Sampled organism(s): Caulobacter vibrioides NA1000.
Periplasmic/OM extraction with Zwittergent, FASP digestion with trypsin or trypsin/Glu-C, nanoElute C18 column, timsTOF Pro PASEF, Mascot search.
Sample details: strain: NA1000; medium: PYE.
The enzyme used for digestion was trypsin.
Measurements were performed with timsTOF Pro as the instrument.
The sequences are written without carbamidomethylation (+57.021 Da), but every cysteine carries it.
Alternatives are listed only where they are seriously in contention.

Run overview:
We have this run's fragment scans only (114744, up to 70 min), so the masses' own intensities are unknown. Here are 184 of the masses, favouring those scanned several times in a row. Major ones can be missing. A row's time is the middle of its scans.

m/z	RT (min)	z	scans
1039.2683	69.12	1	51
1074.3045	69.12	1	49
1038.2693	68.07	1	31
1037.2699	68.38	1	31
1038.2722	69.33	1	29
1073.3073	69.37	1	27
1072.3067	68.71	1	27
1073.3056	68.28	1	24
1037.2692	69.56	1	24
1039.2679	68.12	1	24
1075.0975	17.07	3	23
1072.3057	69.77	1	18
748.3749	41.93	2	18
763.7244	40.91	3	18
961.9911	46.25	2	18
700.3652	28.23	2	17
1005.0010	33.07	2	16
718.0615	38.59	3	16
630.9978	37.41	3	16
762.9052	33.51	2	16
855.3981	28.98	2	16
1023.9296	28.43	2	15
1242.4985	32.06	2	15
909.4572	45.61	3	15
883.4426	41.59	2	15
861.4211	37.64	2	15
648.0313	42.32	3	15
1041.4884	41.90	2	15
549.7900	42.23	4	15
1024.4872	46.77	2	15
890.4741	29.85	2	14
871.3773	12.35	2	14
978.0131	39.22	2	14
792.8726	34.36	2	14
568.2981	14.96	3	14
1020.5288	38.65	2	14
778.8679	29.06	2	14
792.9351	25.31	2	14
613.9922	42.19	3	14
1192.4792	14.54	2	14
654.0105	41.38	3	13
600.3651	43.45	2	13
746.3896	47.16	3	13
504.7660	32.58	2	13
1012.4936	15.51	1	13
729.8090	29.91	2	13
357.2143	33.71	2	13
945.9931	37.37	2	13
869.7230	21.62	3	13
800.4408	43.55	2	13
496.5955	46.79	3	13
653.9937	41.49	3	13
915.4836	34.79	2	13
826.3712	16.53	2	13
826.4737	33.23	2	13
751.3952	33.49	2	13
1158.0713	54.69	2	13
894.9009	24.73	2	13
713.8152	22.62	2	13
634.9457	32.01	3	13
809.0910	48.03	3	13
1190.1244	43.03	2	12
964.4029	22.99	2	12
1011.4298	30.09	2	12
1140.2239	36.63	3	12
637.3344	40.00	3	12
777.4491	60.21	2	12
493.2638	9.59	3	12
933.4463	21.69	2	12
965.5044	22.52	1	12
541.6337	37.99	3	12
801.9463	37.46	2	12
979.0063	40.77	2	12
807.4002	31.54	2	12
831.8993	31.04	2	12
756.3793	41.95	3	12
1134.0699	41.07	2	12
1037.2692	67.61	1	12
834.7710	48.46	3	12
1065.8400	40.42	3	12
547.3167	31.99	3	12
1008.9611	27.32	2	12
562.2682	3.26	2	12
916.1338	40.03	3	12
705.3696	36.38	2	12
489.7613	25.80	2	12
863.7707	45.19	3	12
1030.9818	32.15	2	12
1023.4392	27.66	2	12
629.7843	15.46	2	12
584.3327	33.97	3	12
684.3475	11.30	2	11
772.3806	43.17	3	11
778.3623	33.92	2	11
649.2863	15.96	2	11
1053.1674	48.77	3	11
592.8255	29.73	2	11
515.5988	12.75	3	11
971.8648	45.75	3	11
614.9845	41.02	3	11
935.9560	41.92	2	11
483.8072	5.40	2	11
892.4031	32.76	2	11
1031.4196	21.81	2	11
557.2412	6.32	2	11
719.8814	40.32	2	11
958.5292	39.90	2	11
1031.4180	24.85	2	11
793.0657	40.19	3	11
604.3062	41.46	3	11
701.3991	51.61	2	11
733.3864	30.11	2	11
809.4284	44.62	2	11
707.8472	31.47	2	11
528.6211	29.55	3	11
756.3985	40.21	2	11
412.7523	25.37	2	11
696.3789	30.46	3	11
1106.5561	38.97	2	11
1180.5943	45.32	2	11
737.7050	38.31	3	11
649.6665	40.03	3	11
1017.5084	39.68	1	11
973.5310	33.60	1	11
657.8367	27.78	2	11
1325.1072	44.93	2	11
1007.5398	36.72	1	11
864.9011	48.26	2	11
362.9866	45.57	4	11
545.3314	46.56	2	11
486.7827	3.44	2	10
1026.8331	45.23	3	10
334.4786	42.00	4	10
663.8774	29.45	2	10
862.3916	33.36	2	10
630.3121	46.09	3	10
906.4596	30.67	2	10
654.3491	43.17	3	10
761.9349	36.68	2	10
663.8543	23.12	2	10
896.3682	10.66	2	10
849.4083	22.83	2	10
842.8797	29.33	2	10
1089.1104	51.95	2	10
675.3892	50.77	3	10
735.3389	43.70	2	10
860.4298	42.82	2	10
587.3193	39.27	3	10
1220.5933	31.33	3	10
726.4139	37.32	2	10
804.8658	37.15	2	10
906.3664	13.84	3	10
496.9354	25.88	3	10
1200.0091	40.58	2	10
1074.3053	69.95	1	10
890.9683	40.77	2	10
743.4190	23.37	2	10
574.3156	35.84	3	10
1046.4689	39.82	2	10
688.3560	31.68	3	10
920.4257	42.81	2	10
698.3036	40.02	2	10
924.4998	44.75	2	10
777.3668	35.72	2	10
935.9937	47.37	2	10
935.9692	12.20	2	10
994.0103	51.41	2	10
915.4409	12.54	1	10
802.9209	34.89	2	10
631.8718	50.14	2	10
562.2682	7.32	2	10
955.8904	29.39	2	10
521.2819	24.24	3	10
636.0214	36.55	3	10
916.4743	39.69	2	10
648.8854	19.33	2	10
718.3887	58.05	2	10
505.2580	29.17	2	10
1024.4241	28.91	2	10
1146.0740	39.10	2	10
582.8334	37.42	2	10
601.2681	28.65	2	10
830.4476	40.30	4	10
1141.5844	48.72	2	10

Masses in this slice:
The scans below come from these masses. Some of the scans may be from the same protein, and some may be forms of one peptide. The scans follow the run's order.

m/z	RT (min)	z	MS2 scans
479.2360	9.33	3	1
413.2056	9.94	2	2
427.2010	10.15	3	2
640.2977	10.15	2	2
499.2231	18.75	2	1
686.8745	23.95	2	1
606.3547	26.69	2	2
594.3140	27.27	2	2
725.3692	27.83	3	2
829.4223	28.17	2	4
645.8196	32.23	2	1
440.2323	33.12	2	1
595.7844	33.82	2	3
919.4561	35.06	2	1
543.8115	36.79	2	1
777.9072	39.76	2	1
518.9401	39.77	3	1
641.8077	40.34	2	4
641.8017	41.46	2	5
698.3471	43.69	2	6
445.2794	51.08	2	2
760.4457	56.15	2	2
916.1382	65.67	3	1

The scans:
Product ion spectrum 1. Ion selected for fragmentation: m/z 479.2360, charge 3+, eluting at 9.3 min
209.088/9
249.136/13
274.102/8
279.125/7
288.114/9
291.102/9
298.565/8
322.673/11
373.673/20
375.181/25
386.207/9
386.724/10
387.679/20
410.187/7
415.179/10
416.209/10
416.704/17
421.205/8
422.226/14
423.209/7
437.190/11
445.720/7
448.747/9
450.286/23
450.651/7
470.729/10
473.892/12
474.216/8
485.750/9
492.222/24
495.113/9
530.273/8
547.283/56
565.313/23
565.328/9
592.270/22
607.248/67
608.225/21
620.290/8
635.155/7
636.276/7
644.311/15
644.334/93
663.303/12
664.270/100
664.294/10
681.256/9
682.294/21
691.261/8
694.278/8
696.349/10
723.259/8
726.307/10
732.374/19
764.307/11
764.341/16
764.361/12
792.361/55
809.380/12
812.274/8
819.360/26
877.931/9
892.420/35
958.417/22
Labelled peaks: 547.283 y5, 644.334 y6 +P, 322.673 y6++, 386.724 y7++ +K, 492.222 b4, 607.248 b5 +D, 664.270 b6 +G, 792.361 b7 +K, 386.207 y3-NH3, 474.216 b4-H2O, 387.679 b7-H2O++, 636.276 a6, 274.102 SGE internal
Top hit: RYGDDGKPSGEVR
Confidence: fairly confident

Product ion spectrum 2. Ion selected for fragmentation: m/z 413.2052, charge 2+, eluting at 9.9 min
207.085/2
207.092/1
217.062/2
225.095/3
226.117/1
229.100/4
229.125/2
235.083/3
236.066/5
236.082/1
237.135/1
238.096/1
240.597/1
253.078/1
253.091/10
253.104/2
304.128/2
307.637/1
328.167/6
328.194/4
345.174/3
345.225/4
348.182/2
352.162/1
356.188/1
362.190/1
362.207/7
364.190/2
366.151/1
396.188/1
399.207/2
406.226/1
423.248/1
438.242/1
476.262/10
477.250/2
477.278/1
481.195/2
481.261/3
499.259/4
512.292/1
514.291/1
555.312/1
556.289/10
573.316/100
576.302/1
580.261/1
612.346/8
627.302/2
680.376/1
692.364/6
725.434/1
Labelled peaks: 345.225 y3 +VAR, 476.262 y4 +M, 573.316 y5 +P, 253.091 b2 +DH, 481.195 b4 +PM, 580.261 b5 +V, 229.125 y2-NH3, 328.194 y3-NH3, 556.289 y5-NH3, 235.083 b2-H2O, 225.095 a2, 229.100 PM internal, 328.167 PMV internal, 399.207 PMVA internal
Top hit: DHPMVAR
Confidence: confident

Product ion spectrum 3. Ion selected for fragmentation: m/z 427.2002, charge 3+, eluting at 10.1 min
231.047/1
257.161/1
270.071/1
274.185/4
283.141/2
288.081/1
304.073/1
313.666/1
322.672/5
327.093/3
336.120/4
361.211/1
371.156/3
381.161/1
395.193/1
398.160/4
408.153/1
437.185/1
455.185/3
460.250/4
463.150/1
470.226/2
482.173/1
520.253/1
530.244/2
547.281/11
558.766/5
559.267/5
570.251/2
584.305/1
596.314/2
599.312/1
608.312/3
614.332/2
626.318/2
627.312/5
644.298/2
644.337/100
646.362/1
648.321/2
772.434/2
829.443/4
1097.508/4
Compared with scan 1, the neutral mass is about 156.11 Da lighter. The peaks in common include scan 1's y5, y6 and y6++. Shifted by that mass: that scan's b4 to 336.120 (b3 here).
Labelled peaks: 274.185 y2 +VR, 460.250 y4 +GE, 547.281 y5 +S, 644.337 y6 +P, 322.672 y6++, 772.434 y7 +K, 829.443 y8 +G, 558.766 y11++ +GDD, 336.120 b3 +YGD, 257.161 y2-NH3, 626.318 y6-H2O, 627.312 y6-NH3, 313.666 y6-H2O++, 288.081 GDD internal, 371.156 PSGE internal, 470.226 PSGEV internal, 559.267 y11++ 13C
Top hit: YGDDGKPSGEVR
Confidence: confident

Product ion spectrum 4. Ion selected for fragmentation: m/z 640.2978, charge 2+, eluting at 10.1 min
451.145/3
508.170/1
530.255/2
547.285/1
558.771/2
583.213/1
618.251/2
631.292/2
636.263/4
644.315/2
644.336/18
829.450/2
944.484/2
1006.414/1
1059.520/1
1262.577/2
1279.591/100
The same neutral mass as scan 3, at another charge and at about the same time. Shared peaks include that scan's y5, y6, y8 and y11++.
Labelled peaks: 547.285 y5, 644.336 y6 +P, 829.450 y8 +GK, 944.484 y9 +D, 1059.520 y10 +D, 530.255 y10++, 558.771 y11++ +G, 451.145 b4, 508.170 b5 +G, 636.263 b6 +K, 1006.414 b10, 618.251 b6-H2O, 631.292 precursor-H2O++, 1279.591 precursor
Top hit: YGDDGKPSGEVR
Confidence: confident

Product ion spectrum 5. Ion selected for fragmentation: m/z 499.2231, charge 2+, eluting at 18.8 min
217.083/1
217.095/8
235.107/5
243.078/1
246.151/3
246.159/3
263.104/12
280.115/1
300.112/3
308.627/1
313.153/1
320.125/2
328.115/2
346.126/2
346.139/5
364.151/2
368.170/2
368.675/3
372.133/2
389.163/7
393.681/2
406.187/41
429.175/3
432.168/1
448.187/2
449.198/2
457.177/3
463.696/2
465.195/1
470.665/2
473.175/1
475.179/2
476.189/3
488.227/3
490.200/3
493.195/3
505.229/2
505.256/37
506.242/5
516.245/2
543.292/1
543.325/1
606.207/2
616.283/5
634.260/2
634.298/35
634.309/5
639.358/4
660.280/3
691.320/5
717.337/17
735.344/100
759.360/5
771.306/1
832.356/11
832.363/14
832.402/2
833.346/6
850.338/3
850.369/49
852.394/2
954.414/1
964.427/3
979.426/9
Labelled peaks: 246.159 y2 +AR, 406.187 y3 +C, 505.256 y4 +V, 634.298 y5 +E, 735.344 y6 +T, 368.170 y6++, 850.369 y7 +D, 263.104 b2 +FD, 364.151 b3 +T, 493.195 b4 +E, 389.163 y3-NH3, 488.227 y4-NH3, 616.283 y5-H2O, 717.337 y6-H2O, 832.363 y7-H2O, 833.346 y7-NH3, 346.139 b3-H2O, 475.179 b4-H2O, 235.107 a2, 465.195 a4, 217.083 DT internal, 328.115 DTE-H2O internal, 346.126 DTE internal, 490.200 TEVC internal
Top hit: FDTEVCAR
Confidence: confident

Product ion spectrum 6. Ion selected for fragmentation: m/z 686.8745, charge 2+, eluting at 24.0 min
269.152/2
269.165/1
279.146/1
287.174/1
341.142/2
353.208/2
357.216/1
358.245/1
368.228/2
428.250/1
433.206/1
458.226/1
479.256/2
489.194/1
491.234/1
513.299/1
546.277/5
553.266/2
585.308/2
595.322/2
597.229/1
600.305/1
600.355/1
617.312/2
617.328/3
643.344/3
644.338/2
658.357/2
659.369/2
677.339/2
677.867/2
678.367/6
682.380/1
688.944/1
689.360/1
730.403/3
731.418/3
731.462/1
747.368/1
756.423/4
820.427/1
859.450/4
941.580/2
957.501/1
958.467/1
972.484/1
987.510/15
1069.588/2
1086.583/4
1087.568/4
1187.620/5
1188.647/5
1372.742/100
Labelled peaks: 433.206 y3 +EER, 617.328 y5 +AL, 730.403 y6 +L, 859.450 y7 +E, 987.510 y8 +Q, 1086.583 y9 +V, 1187.620 y10 +T, 658.357 y11++ +K, 287.174 b3 +GKT, 643.344 b6 +VQE, 756.423 b7 +L, 1069.588 b10 +ALE, 600.305 y5-NH3, 585.308 y10-H2O++, 269.165 b3-H2O, 368.228 b4-H2O, 677.867 precursor-H2O++, 678.367 precursor-NH3++, 1372.742 precursor, 458.226 TVQE internal
Top hit: GKTVQELALEER
Confidence: confident

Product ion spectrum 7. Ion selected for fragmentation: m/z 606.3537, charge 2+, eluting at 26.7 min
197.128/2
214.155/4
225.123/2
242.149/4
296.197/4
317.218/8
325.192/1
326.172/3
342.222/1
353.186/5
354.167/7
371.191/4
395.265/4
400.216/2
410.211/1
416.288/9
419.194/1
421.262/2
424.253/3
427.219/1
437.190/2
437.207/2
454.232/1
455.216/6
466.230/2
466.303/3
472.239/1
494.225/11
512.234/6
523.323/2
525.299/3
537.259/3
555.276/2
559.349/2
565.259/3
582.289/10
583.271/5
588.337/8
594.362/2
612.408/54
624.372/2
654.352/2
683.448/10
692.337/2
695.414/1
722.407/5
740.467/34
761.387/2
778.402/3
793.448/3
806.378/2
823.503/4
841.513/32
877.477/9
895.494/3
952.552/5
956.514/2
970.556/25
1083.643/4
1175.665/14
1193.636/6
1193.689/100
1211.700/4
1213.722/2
Labelled peaks: 317.218 y3 +VAK, 416.288 y4 +V, 612.408 y6 +PV, 683.448 y7 +A, 342.222 y7++, 740.467 y8 +G, 841.513 y9 +T, 421.262 y9++, 970.556 y10 +E, 1083.643 y11 +L, 242.149 b2 +QL, 371.191 b3 +E, 472.239 b4 +T, 895.494 b9, 823.503 y9-H2O, 952.552 y10-H2O, 225.123 b2-NH3, 353.186 b3-H2O, 354.167 b3-NH3, 454.232 b4-H2O, 455.216 b4-NH3, 512.234 b5-NH3, 582.289 b6-H2O, 583.271 b6-NH3, 778.402 b8-H2O, 877.477 b9-H2O, 214.155 a2, 1211.700 precursor, 197.128 PV internal, 296.197 PVV internal, 395.265 PVVV internal, 466.303 PVVVA internal
Top hit: QLETGAPVVVAK
Confidence: confident

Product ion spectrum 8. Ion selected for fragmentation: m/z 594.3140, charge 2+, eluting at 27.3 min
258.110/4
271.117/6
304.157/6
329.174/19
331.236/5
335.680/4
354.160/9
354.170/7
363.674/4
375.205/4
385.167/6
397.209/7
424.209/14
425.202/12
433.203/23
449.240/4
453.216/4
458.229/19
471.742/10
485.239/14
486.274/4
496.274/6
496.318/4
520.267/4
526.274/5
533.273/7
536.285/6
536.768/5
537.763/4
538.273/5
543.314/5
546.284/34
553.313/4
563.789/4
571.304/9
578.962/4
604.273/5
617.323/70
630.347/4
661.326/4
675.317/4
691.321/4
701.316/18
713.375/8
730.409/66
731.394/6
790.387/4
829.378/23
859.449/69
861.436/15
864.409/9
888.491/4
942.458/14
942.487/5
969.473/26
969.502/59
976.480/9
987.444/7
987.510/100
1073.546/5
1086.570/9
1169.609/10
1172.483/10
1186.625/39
Relative to scan 6, the neutral mass is about 185.12 Da lighter. Recurring here: that scan's y3, y5, y6, y7, y8 and y9. Shifted by that mass: that scan's b6 to 458.229 (b4 here), b7 to 571.304 (b5 here).
Labelled peaks: 304.157 y2 +ER, 433.203 y3 +E, 546.284 y4 +L, 617.323 y5 +A, 730.409 y6 +L, 859.449 y7 +E, 987.510 y8 +Q, 1086.570 y9 +V, 458.229 b4, 571.304 b5 +L, 713.375 y6-NH3, 969.502 y8-H2O, 543.314 a5, 258.110 QE internal
Top hit: TVQELALEER
Confidence: confident
Another precursor seems to contribute: MLLGAPNDAER (2+), giving 486.274 b5, 701.316 y6, 829.378 y8, 942.458 y9

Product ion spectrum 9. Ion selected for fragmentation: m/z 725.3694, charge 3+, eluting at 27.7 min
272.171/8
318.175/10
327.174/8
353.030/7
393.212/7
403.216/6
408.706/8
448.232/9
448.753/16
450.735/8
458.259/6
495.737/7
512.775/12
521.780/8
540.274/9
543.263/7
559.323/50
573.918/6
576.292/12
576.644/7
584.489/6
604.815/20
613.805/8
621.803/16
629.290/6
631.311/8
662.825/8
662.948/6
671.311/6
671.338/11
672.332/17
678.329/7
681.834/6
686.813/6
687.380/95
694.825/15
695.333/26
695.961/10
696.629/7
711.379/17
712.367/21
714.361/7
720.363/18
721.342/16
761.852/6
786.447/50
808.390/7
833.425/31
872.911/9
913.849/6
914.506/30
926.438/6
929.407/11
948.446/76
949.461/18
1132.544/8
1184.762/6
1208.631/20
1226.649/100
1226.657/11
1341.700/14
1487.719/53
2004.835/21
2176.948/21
Labelled peaks: 559.323 y5, 687.380 y6 +Q, 786.447 y7 +V, 914.506 y8 +Q, 521.780 y9++ +Q, 1226.649 y11 +PS, 1341.700 y12 +D, 671.338 y12++, 448.232 b3 +YRQ, 576.292 b4 +Q, 833.425 b7 +SGL, 948.446 b8 +D, 1132.544 b10 +PS, 694.825 b12++ +QQ, 1487.719 b13 +V, 808.390 b14++ +Q, 872.911 b15++ +E, 448.753 y8-H2O++, 512.775 y9-H2O++, 1208.631 y11-H2O, 604.815 y11-H2O++, 662.825 y12-NH3++, 408.706 b7-NH3++, 621.803 b11-H2O++, 540.274 PSQQV internal
Top hit: YRQQSGLDPSQQVQEAALR
Confidence: confident

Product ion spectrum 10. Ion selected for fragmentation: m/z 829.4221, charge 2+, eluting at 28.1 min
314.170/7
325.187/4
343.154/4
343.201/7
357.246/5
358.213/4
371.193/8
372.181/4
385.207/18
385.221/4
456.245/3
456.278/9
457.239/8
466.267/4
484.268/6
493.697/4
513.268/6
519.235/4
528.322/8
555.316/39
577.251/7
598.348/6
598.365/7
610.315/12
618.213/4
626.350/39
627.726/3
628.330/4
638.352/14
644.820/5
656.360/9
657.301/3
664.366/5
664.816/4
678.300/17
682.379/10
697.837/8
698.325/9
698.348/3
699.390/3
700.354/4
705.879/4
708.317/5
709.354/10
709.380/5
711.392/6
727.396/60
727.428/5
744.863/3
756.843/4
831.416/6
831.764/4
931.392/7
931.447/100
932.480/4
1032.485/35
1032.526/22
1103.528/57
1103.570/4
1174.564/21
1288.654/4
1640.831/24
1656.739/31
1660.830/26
Labelled peaks: 577.251 y5, 678.300 y6 +T, 931.447 y9 +PGV, 1032.485 y10 +T, 1103.528 y11 +A, 1174.564 y12 +A, 371.193 b4, 484.268 b5 +L, 555.316 b6 +A, 626.350 b7 +A, 727.396 b8 +T, 466.267 b5-H2O, 709.380 b8-H2O, 456.278 a5, 314.170 AEL internal, 385.207 AELA internal
Top hit: AVAELAATPGVTSEEGR
Confidence: fairly confident

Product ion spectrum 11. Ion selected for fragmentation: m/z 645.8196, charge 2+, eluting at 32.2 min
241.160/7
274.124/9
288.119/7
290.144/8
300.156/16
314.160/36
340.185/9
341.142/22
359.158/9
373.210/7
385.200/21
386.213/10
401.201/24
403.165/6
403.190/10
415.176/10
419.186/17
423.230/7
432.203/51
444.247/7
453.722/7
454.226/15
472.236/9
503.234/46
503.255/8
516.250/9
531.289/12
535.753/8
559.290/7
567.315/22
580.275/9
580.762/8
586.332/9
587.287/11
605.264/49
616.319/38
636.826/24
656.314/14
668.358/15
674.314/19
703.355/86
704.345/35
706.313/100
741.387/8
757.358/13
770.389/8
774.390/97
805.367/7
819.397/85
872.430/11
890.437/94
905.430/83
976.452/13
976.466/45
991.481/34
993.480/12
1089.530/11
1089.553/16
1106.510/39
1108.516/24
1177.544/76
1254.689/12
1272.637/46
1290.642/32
Labelled peaks: 290.144 y2 +DR, 419.186 y3 +E, 605.264 y4 +W, 706.313 y5 +T, 819.397 y6 +L, 890.437 y7 +A, 991.481 y8 +T, 1106.510 y9 +D, 1177.544 y10 +A, 300.156 b3 +IAD, 401.201 b4 +T, 472.236 b5 +A, 872.430 y7-H2O, 580.275 y10-H2O++, 580.762 y10-NH3++, 454.226 b5-H2O, 567.315 b6-H2O, 668.358 b7-H2O, 444.247 a5, 288.119 ADT internal
Top hit: IADTALTWEDR
Confidence: confident
Another precursor seems to contribute: AEIAMASIAPCR (2+), giving 432.203 y3, 503.234 y4, 516.250 b5, 587.287 b6, 616.319 y5, 674.314 b7, 703.355 y6, 774.390 y7, 905.430 y8, 976.466 y9, 1089.553 y10

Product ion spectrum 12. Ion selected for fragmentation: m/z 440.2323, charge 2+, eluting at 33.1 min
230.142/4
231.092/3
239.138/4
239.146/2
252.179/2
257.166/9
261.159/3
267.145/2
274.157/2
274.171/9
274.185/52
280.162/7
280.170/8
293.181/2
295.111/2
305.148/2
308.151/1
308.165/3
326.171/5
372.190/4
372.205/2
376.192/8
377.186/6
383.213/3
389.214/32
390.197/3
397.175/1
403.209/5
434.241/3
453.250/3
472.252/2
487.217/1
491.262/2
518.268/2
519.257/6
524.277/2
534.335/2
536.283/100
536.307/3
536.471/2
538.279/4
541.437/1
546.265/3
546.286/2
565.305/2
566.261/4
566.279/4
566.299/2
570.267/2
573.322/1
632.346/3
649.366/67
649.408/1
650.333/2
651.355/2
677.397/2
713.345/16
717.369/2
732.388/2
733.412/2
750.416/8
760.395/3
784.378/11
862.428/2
Labelled peaks: 274.185 y2 +VR, 389.214 y3 +D, 536.283 y4 +F, 649.366 y5 +L, 750.416 y6 +T, 372.190 y3-NH3, 518.268 y4-H2O, 519.257 y4-NH3, 632.346 y5-NH3, 326.171 b3-H2O, 261.159 LF internal
Top hit: ETLFDVR
Confidence: confident

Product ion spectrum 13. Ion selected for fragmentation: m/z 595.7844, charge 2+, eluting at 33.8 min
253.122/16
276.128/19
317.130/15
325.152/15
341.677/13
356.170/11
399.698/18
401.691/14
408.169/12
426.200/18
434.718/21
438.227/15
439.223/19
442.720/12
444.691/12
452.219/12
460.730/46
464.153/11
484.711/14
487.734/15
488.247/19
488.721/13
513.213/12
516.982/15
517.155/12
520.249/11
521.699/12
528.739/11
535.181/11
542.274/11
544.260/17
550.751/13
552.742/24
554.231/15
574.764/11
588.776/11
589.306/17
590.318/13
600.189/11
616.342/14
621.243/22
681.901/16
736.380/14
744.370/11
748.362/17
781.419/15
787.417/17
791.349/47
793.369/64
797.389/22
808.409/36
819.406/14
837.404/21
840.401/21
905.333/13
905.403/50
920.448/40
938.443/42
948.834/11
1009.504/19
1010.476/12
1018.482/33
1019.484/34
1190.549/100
Labelled peaks: 589.306 y5, 736.380 y6 +F, 1010.476 y9-NH3
Top hit: YGYAFPPGYR
Confidence: tentative

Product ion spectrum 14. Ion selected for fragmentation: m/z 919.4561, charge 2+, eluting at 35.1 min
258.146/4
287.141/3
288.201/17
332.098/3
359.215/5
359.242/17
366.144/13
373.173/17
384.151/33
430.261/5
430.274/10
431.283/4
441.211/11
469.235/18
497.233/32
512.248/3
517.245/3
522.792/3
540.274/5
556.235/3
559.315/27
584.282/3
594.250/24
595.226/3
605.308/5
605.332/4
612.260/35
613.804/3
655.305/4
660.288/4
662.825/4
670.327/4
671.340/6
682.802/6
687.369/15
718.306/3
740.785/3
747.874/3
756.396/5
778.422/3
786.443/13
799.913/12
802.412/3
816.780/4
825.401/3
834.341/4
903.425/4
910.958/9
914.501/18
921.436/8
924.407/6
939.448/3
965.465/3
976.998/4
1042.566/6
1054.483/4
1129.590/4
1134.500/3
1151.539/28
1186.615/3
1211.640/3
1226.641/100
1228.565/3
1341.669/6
Relative to scan 9, the neutral mass is about 336.19 Da lighter. The peaks in common include that scan's y5, y6, y7, y8, y11 and y12++. Moved by the same mass: that scan's b7 to 497.233 (b5 here), b8 to 612.260 (b6 here), b13 to 1151.539 (b11 here).
Labelled peaks: 288.201 y2 +LR, 359.242 y3 +A, 430.274 y4 +A, 559.315 y5 +E, 687.369 y6 +Q, 786.443 y7 +V, 914.501 y8 +Q, 1042.566 y9 +Q, 1129.590 y10 +S, 1226.641 y11 +P, 1341.669 y12 +D, 671.340 y12++, 756.396 y14++ +GL, 799.913 y15++ +S, 384.151 b4, 497.233 b5 +L, 612.260 b6 +D, 924.407 b9 +PSQ, 1151.539 b11 +QV, 605.308 y11-NH3++, 662.825 y12-NH3++, 747.874 y14-NH3++, 366.144 b4-H2O, 594.250 b6-H2O, 595.226 b6-NH3, 1134.500 b11-NH3, 469.235 a5, 258.146 SGL internal, 373.173 SGLD internal, 540.274 PSQQV internal
Top hit: (pyro)-QQSGLDPSQQVQEAALR
Confidence: confident

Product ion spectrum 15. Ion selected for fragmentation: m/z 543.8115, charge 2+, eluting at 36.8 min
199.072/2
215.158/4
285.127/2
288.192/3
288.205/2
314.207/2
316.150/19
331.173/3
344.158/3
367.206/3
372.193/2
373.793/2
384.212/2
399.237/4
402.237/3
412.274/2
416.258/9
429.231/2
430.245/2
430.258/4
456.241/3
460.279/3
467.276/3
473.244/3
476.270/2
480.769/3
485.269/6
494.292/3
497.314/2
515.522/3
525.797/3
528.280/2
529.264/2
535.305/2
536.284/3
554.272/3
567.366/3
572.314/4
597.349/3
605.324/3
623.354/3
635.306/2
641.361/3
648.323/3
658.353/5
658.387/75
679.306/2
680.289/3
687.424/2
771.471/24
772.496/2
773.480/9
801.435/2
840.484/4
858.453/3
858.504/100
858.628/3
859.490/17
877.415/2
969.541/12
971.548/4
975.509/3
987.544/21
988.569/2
Labelled peaks: 288.205 y2 +IR, 416.258 y3 +Q, 658.387 y5 +LE, 771.471 y6 +L, 858.504 y7 +S, 987.544 y8 +E, 316.150 b3 +VES, 429.231 b4 +L, 399.237 y3-NH3, 528.280 y4-NH3, 641.361 y5-NH3, 840.484 y7-H2O, 969.541 y8-H2O, 485.269 y8-H2O++, 314.207 SLL internal
Top hit: VESLLEQIR
Confidence: confident

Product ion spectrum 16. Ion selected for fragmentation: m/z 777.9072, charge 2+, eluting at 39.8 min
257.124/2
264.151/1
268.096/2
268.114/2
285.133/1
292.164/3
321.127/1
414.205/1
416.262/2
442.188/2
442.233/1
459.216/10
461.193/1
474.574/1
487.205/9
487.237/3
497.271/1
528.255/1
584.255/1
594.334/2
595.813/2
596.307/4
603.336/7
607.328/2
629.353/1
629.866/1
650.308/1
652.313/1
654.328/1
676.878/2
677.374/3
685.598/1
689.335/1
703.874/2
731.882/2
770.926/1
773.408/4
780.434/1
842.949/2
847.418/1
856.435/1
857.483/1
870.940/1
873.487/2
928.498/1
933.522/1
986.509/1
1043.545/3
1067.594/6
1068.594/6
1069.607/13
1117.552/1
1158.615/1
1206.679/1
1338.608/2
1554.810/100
Labelled peaks: 416.262 y4, 773.408 y7 +EID, 1068.594 y10 +PVV, 603.336 y11++ +H, 676.878 y12++ +F, 487.205 b4, 584.255 b5 +P, 594.334 y11-H2O++, 459.216 a4
Top hit: AMFHPVVEIDGIAR
Confidence: fairly confident

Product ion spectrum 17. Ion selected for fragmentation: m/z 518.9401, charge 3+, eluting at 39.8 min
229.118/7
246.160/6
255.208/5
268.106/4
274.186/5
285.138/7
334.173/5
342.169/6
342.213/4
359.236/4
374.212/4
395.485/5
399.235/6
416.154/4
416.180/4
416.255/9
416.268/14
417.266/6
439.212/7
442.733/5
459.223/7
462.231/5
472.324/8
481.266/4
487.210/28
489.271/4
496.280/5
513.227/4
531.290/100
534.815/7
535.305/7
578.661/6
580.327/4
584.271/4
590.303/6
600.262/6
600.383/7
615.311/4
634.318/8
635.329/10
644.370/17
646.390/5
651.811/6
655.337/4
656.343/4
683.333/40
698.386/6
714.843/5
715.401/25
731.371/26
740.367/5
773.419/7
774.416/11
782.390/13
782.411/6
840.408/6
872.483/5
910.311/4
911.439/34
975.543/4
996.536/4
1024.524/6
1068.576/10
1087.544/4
Same neutral mass as scan 16, in a different charge state and at about the same time. The peaks in common include that scan's b4, y4 and y7.
Labelled peaks: 246.160 y2 +AR, 359.236 y3 +I, 416.268 y4 +G, 531.290 y5 +D, 644.370 y6 +I, 773.419 y7 +E, 872.483 y8 +V, 534.815 y10++ +PV, 487.210 b4, 584.271 b5 +P, 683.333 b6 +V, 342.169 b6++, 782.411 b7 +V, 911.439 b8 +E, 1024.524 b9 +I, 655.337 b12++ +DGI, 342.213 y3-NH3, 399.235 y4-NH3, 996.536 a9, 229.118 VE internal, 513.227 MFHP internal
Top hit: AMFHPVVEIDGIAR
Confidence: confident

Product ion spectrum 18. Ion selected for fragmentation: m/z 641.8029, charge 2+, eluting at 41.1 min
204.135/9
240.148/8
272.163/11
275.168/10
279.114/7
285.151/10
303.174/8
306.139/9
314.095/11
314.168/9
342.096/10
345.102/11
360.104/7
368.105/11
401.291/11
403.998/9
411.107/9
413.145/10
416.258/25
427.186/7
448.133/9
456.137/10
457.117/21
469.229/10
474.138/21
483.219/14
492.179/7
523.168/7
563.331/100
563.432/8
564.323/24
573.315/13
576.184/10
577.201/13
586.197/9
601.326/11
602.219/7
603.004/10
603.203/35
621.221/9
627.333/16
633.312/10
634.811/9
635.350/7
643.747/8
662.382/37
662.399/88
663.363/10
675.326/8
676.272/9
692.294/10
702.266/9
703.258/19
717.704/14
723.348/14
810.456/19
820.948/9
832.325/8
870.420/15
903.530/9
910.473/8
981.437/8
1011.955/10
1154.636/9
Labelled peaks: 303.174 y3 +GAR, 416.258 y4 +L, 563.331 y5 +F, 662.399 y6 +V, 360.104 b3 +EDD, 474.138 b4 +N, 621.221 b5 +F, 342.096 b3-H2O, 456.137 b4-H2O, 457.117 b4-NH3, 603.203 b5-H2O, 702.266 b6-H2O, 703.258 b6-NH3, 345.102 DDN internal
Top hit: EDDNFVFLGAR
Confidence: confident

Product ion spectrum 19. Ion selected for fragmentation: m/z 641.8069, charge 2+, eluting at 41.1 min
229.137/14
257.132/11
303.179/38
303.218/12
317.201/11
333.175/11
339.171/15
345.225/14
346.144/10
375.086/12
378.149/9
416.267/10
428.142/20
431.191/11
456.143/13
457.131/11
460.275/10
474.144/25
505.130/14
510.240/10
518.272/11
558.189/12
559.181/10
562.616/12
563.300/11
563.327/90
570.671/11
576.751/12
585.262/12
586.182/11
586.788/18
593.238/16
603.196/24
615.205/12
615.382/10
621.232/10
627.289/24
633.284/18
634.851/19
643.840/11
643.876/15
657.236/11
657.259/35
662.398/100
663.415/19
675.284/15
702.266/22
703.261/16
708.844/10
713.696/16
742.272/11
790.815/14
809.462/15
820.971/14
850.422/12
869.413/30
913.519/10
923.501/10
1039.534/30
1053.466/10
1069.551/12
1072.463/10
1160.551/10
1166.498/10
The same precursor as scan 18 and at about the same time. The peaks in common include that scan's b4, y3, y4, y5 and y6.
Labelled peaks: 303.179 y3 +GAR, 416.267 y4 +L, 563.327 y5 +F, 662.398 y6 +V, 809.462 y7 +F, 923.501 y8 +N, 474.144 b4, 456.143 b4-H2O, 603.196 b5-H2O, 702.266 b6-H2O, 703.261 b6-NH3, 633.284 precursor-NH3++
Top hit: EDDNFVFLGAR
Confidence: confident

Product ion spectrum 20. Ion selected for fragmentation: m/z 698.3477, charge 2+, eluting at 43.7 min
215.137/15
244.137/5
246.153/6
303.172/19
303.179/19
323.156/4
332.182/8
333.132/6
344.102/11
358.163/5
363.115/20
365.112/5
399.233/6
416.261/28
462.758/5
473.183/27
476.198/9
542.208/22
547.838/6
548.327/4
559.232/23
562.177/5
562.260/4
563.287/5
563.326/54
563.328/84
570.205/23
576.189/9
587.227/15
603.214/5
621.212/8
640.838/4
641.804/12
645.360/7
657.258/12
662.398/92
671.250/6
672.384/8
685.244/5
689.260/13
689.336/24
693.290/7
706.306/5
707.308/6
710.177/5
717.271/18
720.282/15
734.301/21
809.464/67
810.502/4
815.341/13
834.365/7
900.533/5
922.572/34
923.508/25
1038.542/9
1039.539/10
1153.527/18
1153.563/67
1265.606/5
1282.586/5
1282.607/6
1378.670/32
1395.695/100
Relative to scan 19, the neutral mass is about 113.08 Da heavier. Shared peaks include scan 19's y3, y4, y5, y6, y7 and y8. Shifted by that mass: scan 19's b4 to 587.227 (b5 here).
Labelled peaks: 246.153 y2 +AR, 303.179 y3 +G, 416.261 y4 +L, 563.328 y5 +F, 662.398 y6 +V, 809.464 y7 +F, 923.508 y8 +N, 1038.542 y9 +D, 1153.563 y10 +D, 1282.607 y11 +E, 641.804 y11++, 358.163 b3 +LED, 473.183 b4 +D, 587.227 b5 +N, 734.301 b6 +F, 399.233 y4-NH3, 645.360 y6-NH3, 570.205 b5-NH3, 717.271 b6-NH3, 815.341 b7-H2O, 215.137 a2, 559.232 a5, 706.306 a6, 689.336 precursor-H2O++, 1395.695 precursor, 1039.539 y9 13C
Top hit: LEDDNFVFLGAR
Confidence: confident

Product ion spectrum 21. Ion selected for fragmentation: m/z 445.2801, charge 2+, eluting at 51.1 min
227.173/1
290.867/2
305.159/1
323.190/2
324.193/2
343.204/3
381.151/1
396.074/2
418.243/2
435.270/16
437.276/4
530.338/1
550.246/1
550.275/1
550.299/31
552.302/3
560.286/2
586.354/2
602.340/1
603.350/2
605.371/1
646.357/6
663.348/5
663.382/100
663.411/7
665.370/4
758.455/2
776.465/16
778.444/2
Labelled peaks: 435.270 y3 +LFR, 550.299 y4 +D, 663.382 y5 +L, 776.465 y6 +I, 227.173 b2 +LI, 305.159 y2-NH3, 418.243 y3-NH3, 646.357 y5-NH3, 323.190 y5-H2O++, 758.455 y6-H2O, 437.276 b4-H2O
Top hit: LILDLFR
Confidence: confident

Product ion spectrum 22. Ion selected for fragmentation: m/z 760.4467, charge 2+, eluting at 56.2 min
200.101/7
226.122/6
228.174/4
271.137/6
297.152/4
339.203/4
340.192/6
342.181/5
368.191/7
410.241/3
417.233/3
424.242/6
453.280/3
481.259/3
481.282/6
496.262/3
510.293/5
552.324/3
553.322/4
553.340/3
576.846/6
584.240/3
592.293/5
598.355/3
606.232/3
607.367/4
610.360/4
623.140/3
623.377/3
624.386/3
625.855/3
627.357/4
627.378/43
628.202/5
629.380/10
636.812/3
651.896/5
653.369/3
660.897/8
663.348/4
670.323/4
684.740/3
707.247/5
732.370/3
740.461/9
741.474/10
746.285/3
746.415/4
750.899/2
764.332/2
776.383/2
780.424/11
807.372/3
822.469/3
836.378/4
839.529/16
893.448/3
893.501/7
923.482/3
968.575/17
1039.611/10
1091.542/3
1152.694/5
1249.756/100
Labelled peaks: 627.378 y5, 740.461 y6 +L, 839.529 y7 +V, 968.575 y8 +E, 1039.611 y9 +A, 1152.694 y10 +L, 576.846 y10++, 1249.756 y11 +P, 660.897 y12++ +A, 200.101 b3 +GAA, 271.137 b4 +A, 368.191 b5 +P, 481.282 b6 +L, 552.324 b7 +A, 780.424 b9 +EV, 893.501 b10 +L, 610.360 y5-NH3, 651.896 y12-H2O++, 663.348 b8-H2O, 453.280 a6, 510.293 PLAEV internal, 623.377 PLAEVL internal
Top hit: GAAAPLAEVLPILER
Confidence: confident

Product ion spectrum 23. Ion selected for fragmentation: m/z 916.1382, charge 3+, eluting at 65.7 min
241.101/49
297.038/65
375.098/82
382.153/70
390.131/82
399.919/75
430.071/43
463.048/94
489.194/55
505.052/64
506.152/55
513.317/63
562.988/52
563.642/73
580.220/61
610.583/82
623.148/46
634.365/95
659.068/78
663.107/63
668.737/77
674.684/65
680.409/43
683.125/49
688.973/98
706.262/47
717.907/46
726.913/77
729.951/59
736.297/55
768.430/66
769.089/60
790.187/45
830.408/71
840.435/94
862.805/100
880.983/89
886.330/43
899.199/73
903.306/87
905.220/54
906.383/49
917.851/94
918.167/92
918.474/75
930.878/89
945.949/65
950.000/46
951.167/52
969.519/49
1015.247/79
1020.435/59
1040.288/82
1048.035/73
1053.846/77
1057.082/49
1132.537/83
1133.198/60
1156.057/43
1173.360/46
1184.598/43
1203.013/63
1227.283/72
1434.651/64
Labelled peaks: 513.317 y5, 906.383 b8, 390.131 b3-NH3
Top hit: DQYDALEALADIDIIETLTEGALPR picked at isotope +1
Confidence: tentative
Other possibilities: LLGSHHIRFGYDQENTLLTQFTR (doubtful)
Different peptides fit this precursor.

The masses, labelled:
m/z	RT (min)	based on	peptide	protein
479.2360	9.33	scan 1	RYGDDGKPSGEVR	gdhZ
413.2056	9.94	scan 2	DHPMVAR	gdhZ
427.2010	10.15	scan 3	YGDDGKPSGEVR	gdhZ
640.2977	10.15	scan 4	YGDDGKPSGEVR	gdhZ
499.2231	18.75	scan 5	FDTEVCAR	gdhZ
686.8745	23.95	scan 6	GKTVQELALEER	gdhZ
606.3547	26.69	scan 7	QLETGAPVVVAK	gdhZ
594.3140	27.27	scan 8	TVQELALEER	gdhZ
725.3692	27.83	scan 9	YRQQSGLDPSQQVQEAALR	gdhZ
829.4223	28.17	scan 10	AVAELAATPGVTSEEGR	gdhZ
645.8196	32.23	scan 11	IADTALTWEDR	gdhZ
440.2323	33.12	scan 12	ETLFDVR	gdhZ
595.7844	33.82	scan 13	YGYAFPPGYR (uncertain)	gdhZ, if the peptide is right
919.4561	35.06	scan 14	(pyro)-QQSGLDPSQQVQEAALR	gdhZ
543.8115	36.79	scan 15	VESLLEQIR	gdhZ
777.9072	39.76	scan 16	AMFHPVVEIDGIAR	gdhZ
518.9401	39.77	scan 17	AMFHPVVEIDGIAR	gdhZ
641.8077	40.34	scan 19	EDDNFVFLGAR	gdhZ
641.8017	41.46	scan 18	EDDNFVFLGAR	gdhZ
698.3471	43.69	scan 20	LEDDNFVFLGAR	gdhZ
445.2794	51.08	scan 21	LILDLFR	gdhZ
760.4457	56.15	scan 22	GAAAPLAEVLPILER	gdhZ
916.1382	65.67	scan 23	DQYDALEALADIDIIETLTEGALPR picked at isotope +1 (uncertain)	gdhZ, if the peptide is right

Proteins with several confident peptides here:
- Scans 1, 2, 3, 4, 5, 6, 7, 8, 9, 10, 11, 12, 14, 15, 16, 17, 18, 19, 20, 21 and 22: 18 peptides of NAD-specific glutamate dehydrogenase GdhZ (gdhZ, A0A0H3C571). These scans cover residues 21-32, 118-131, 146-161, 177-193, 203-214, 266-277, 297-309, 412-419, 470-480, 558-572 and 660-692 of its 1607 residues. Scans 13 and 23 may belong here too.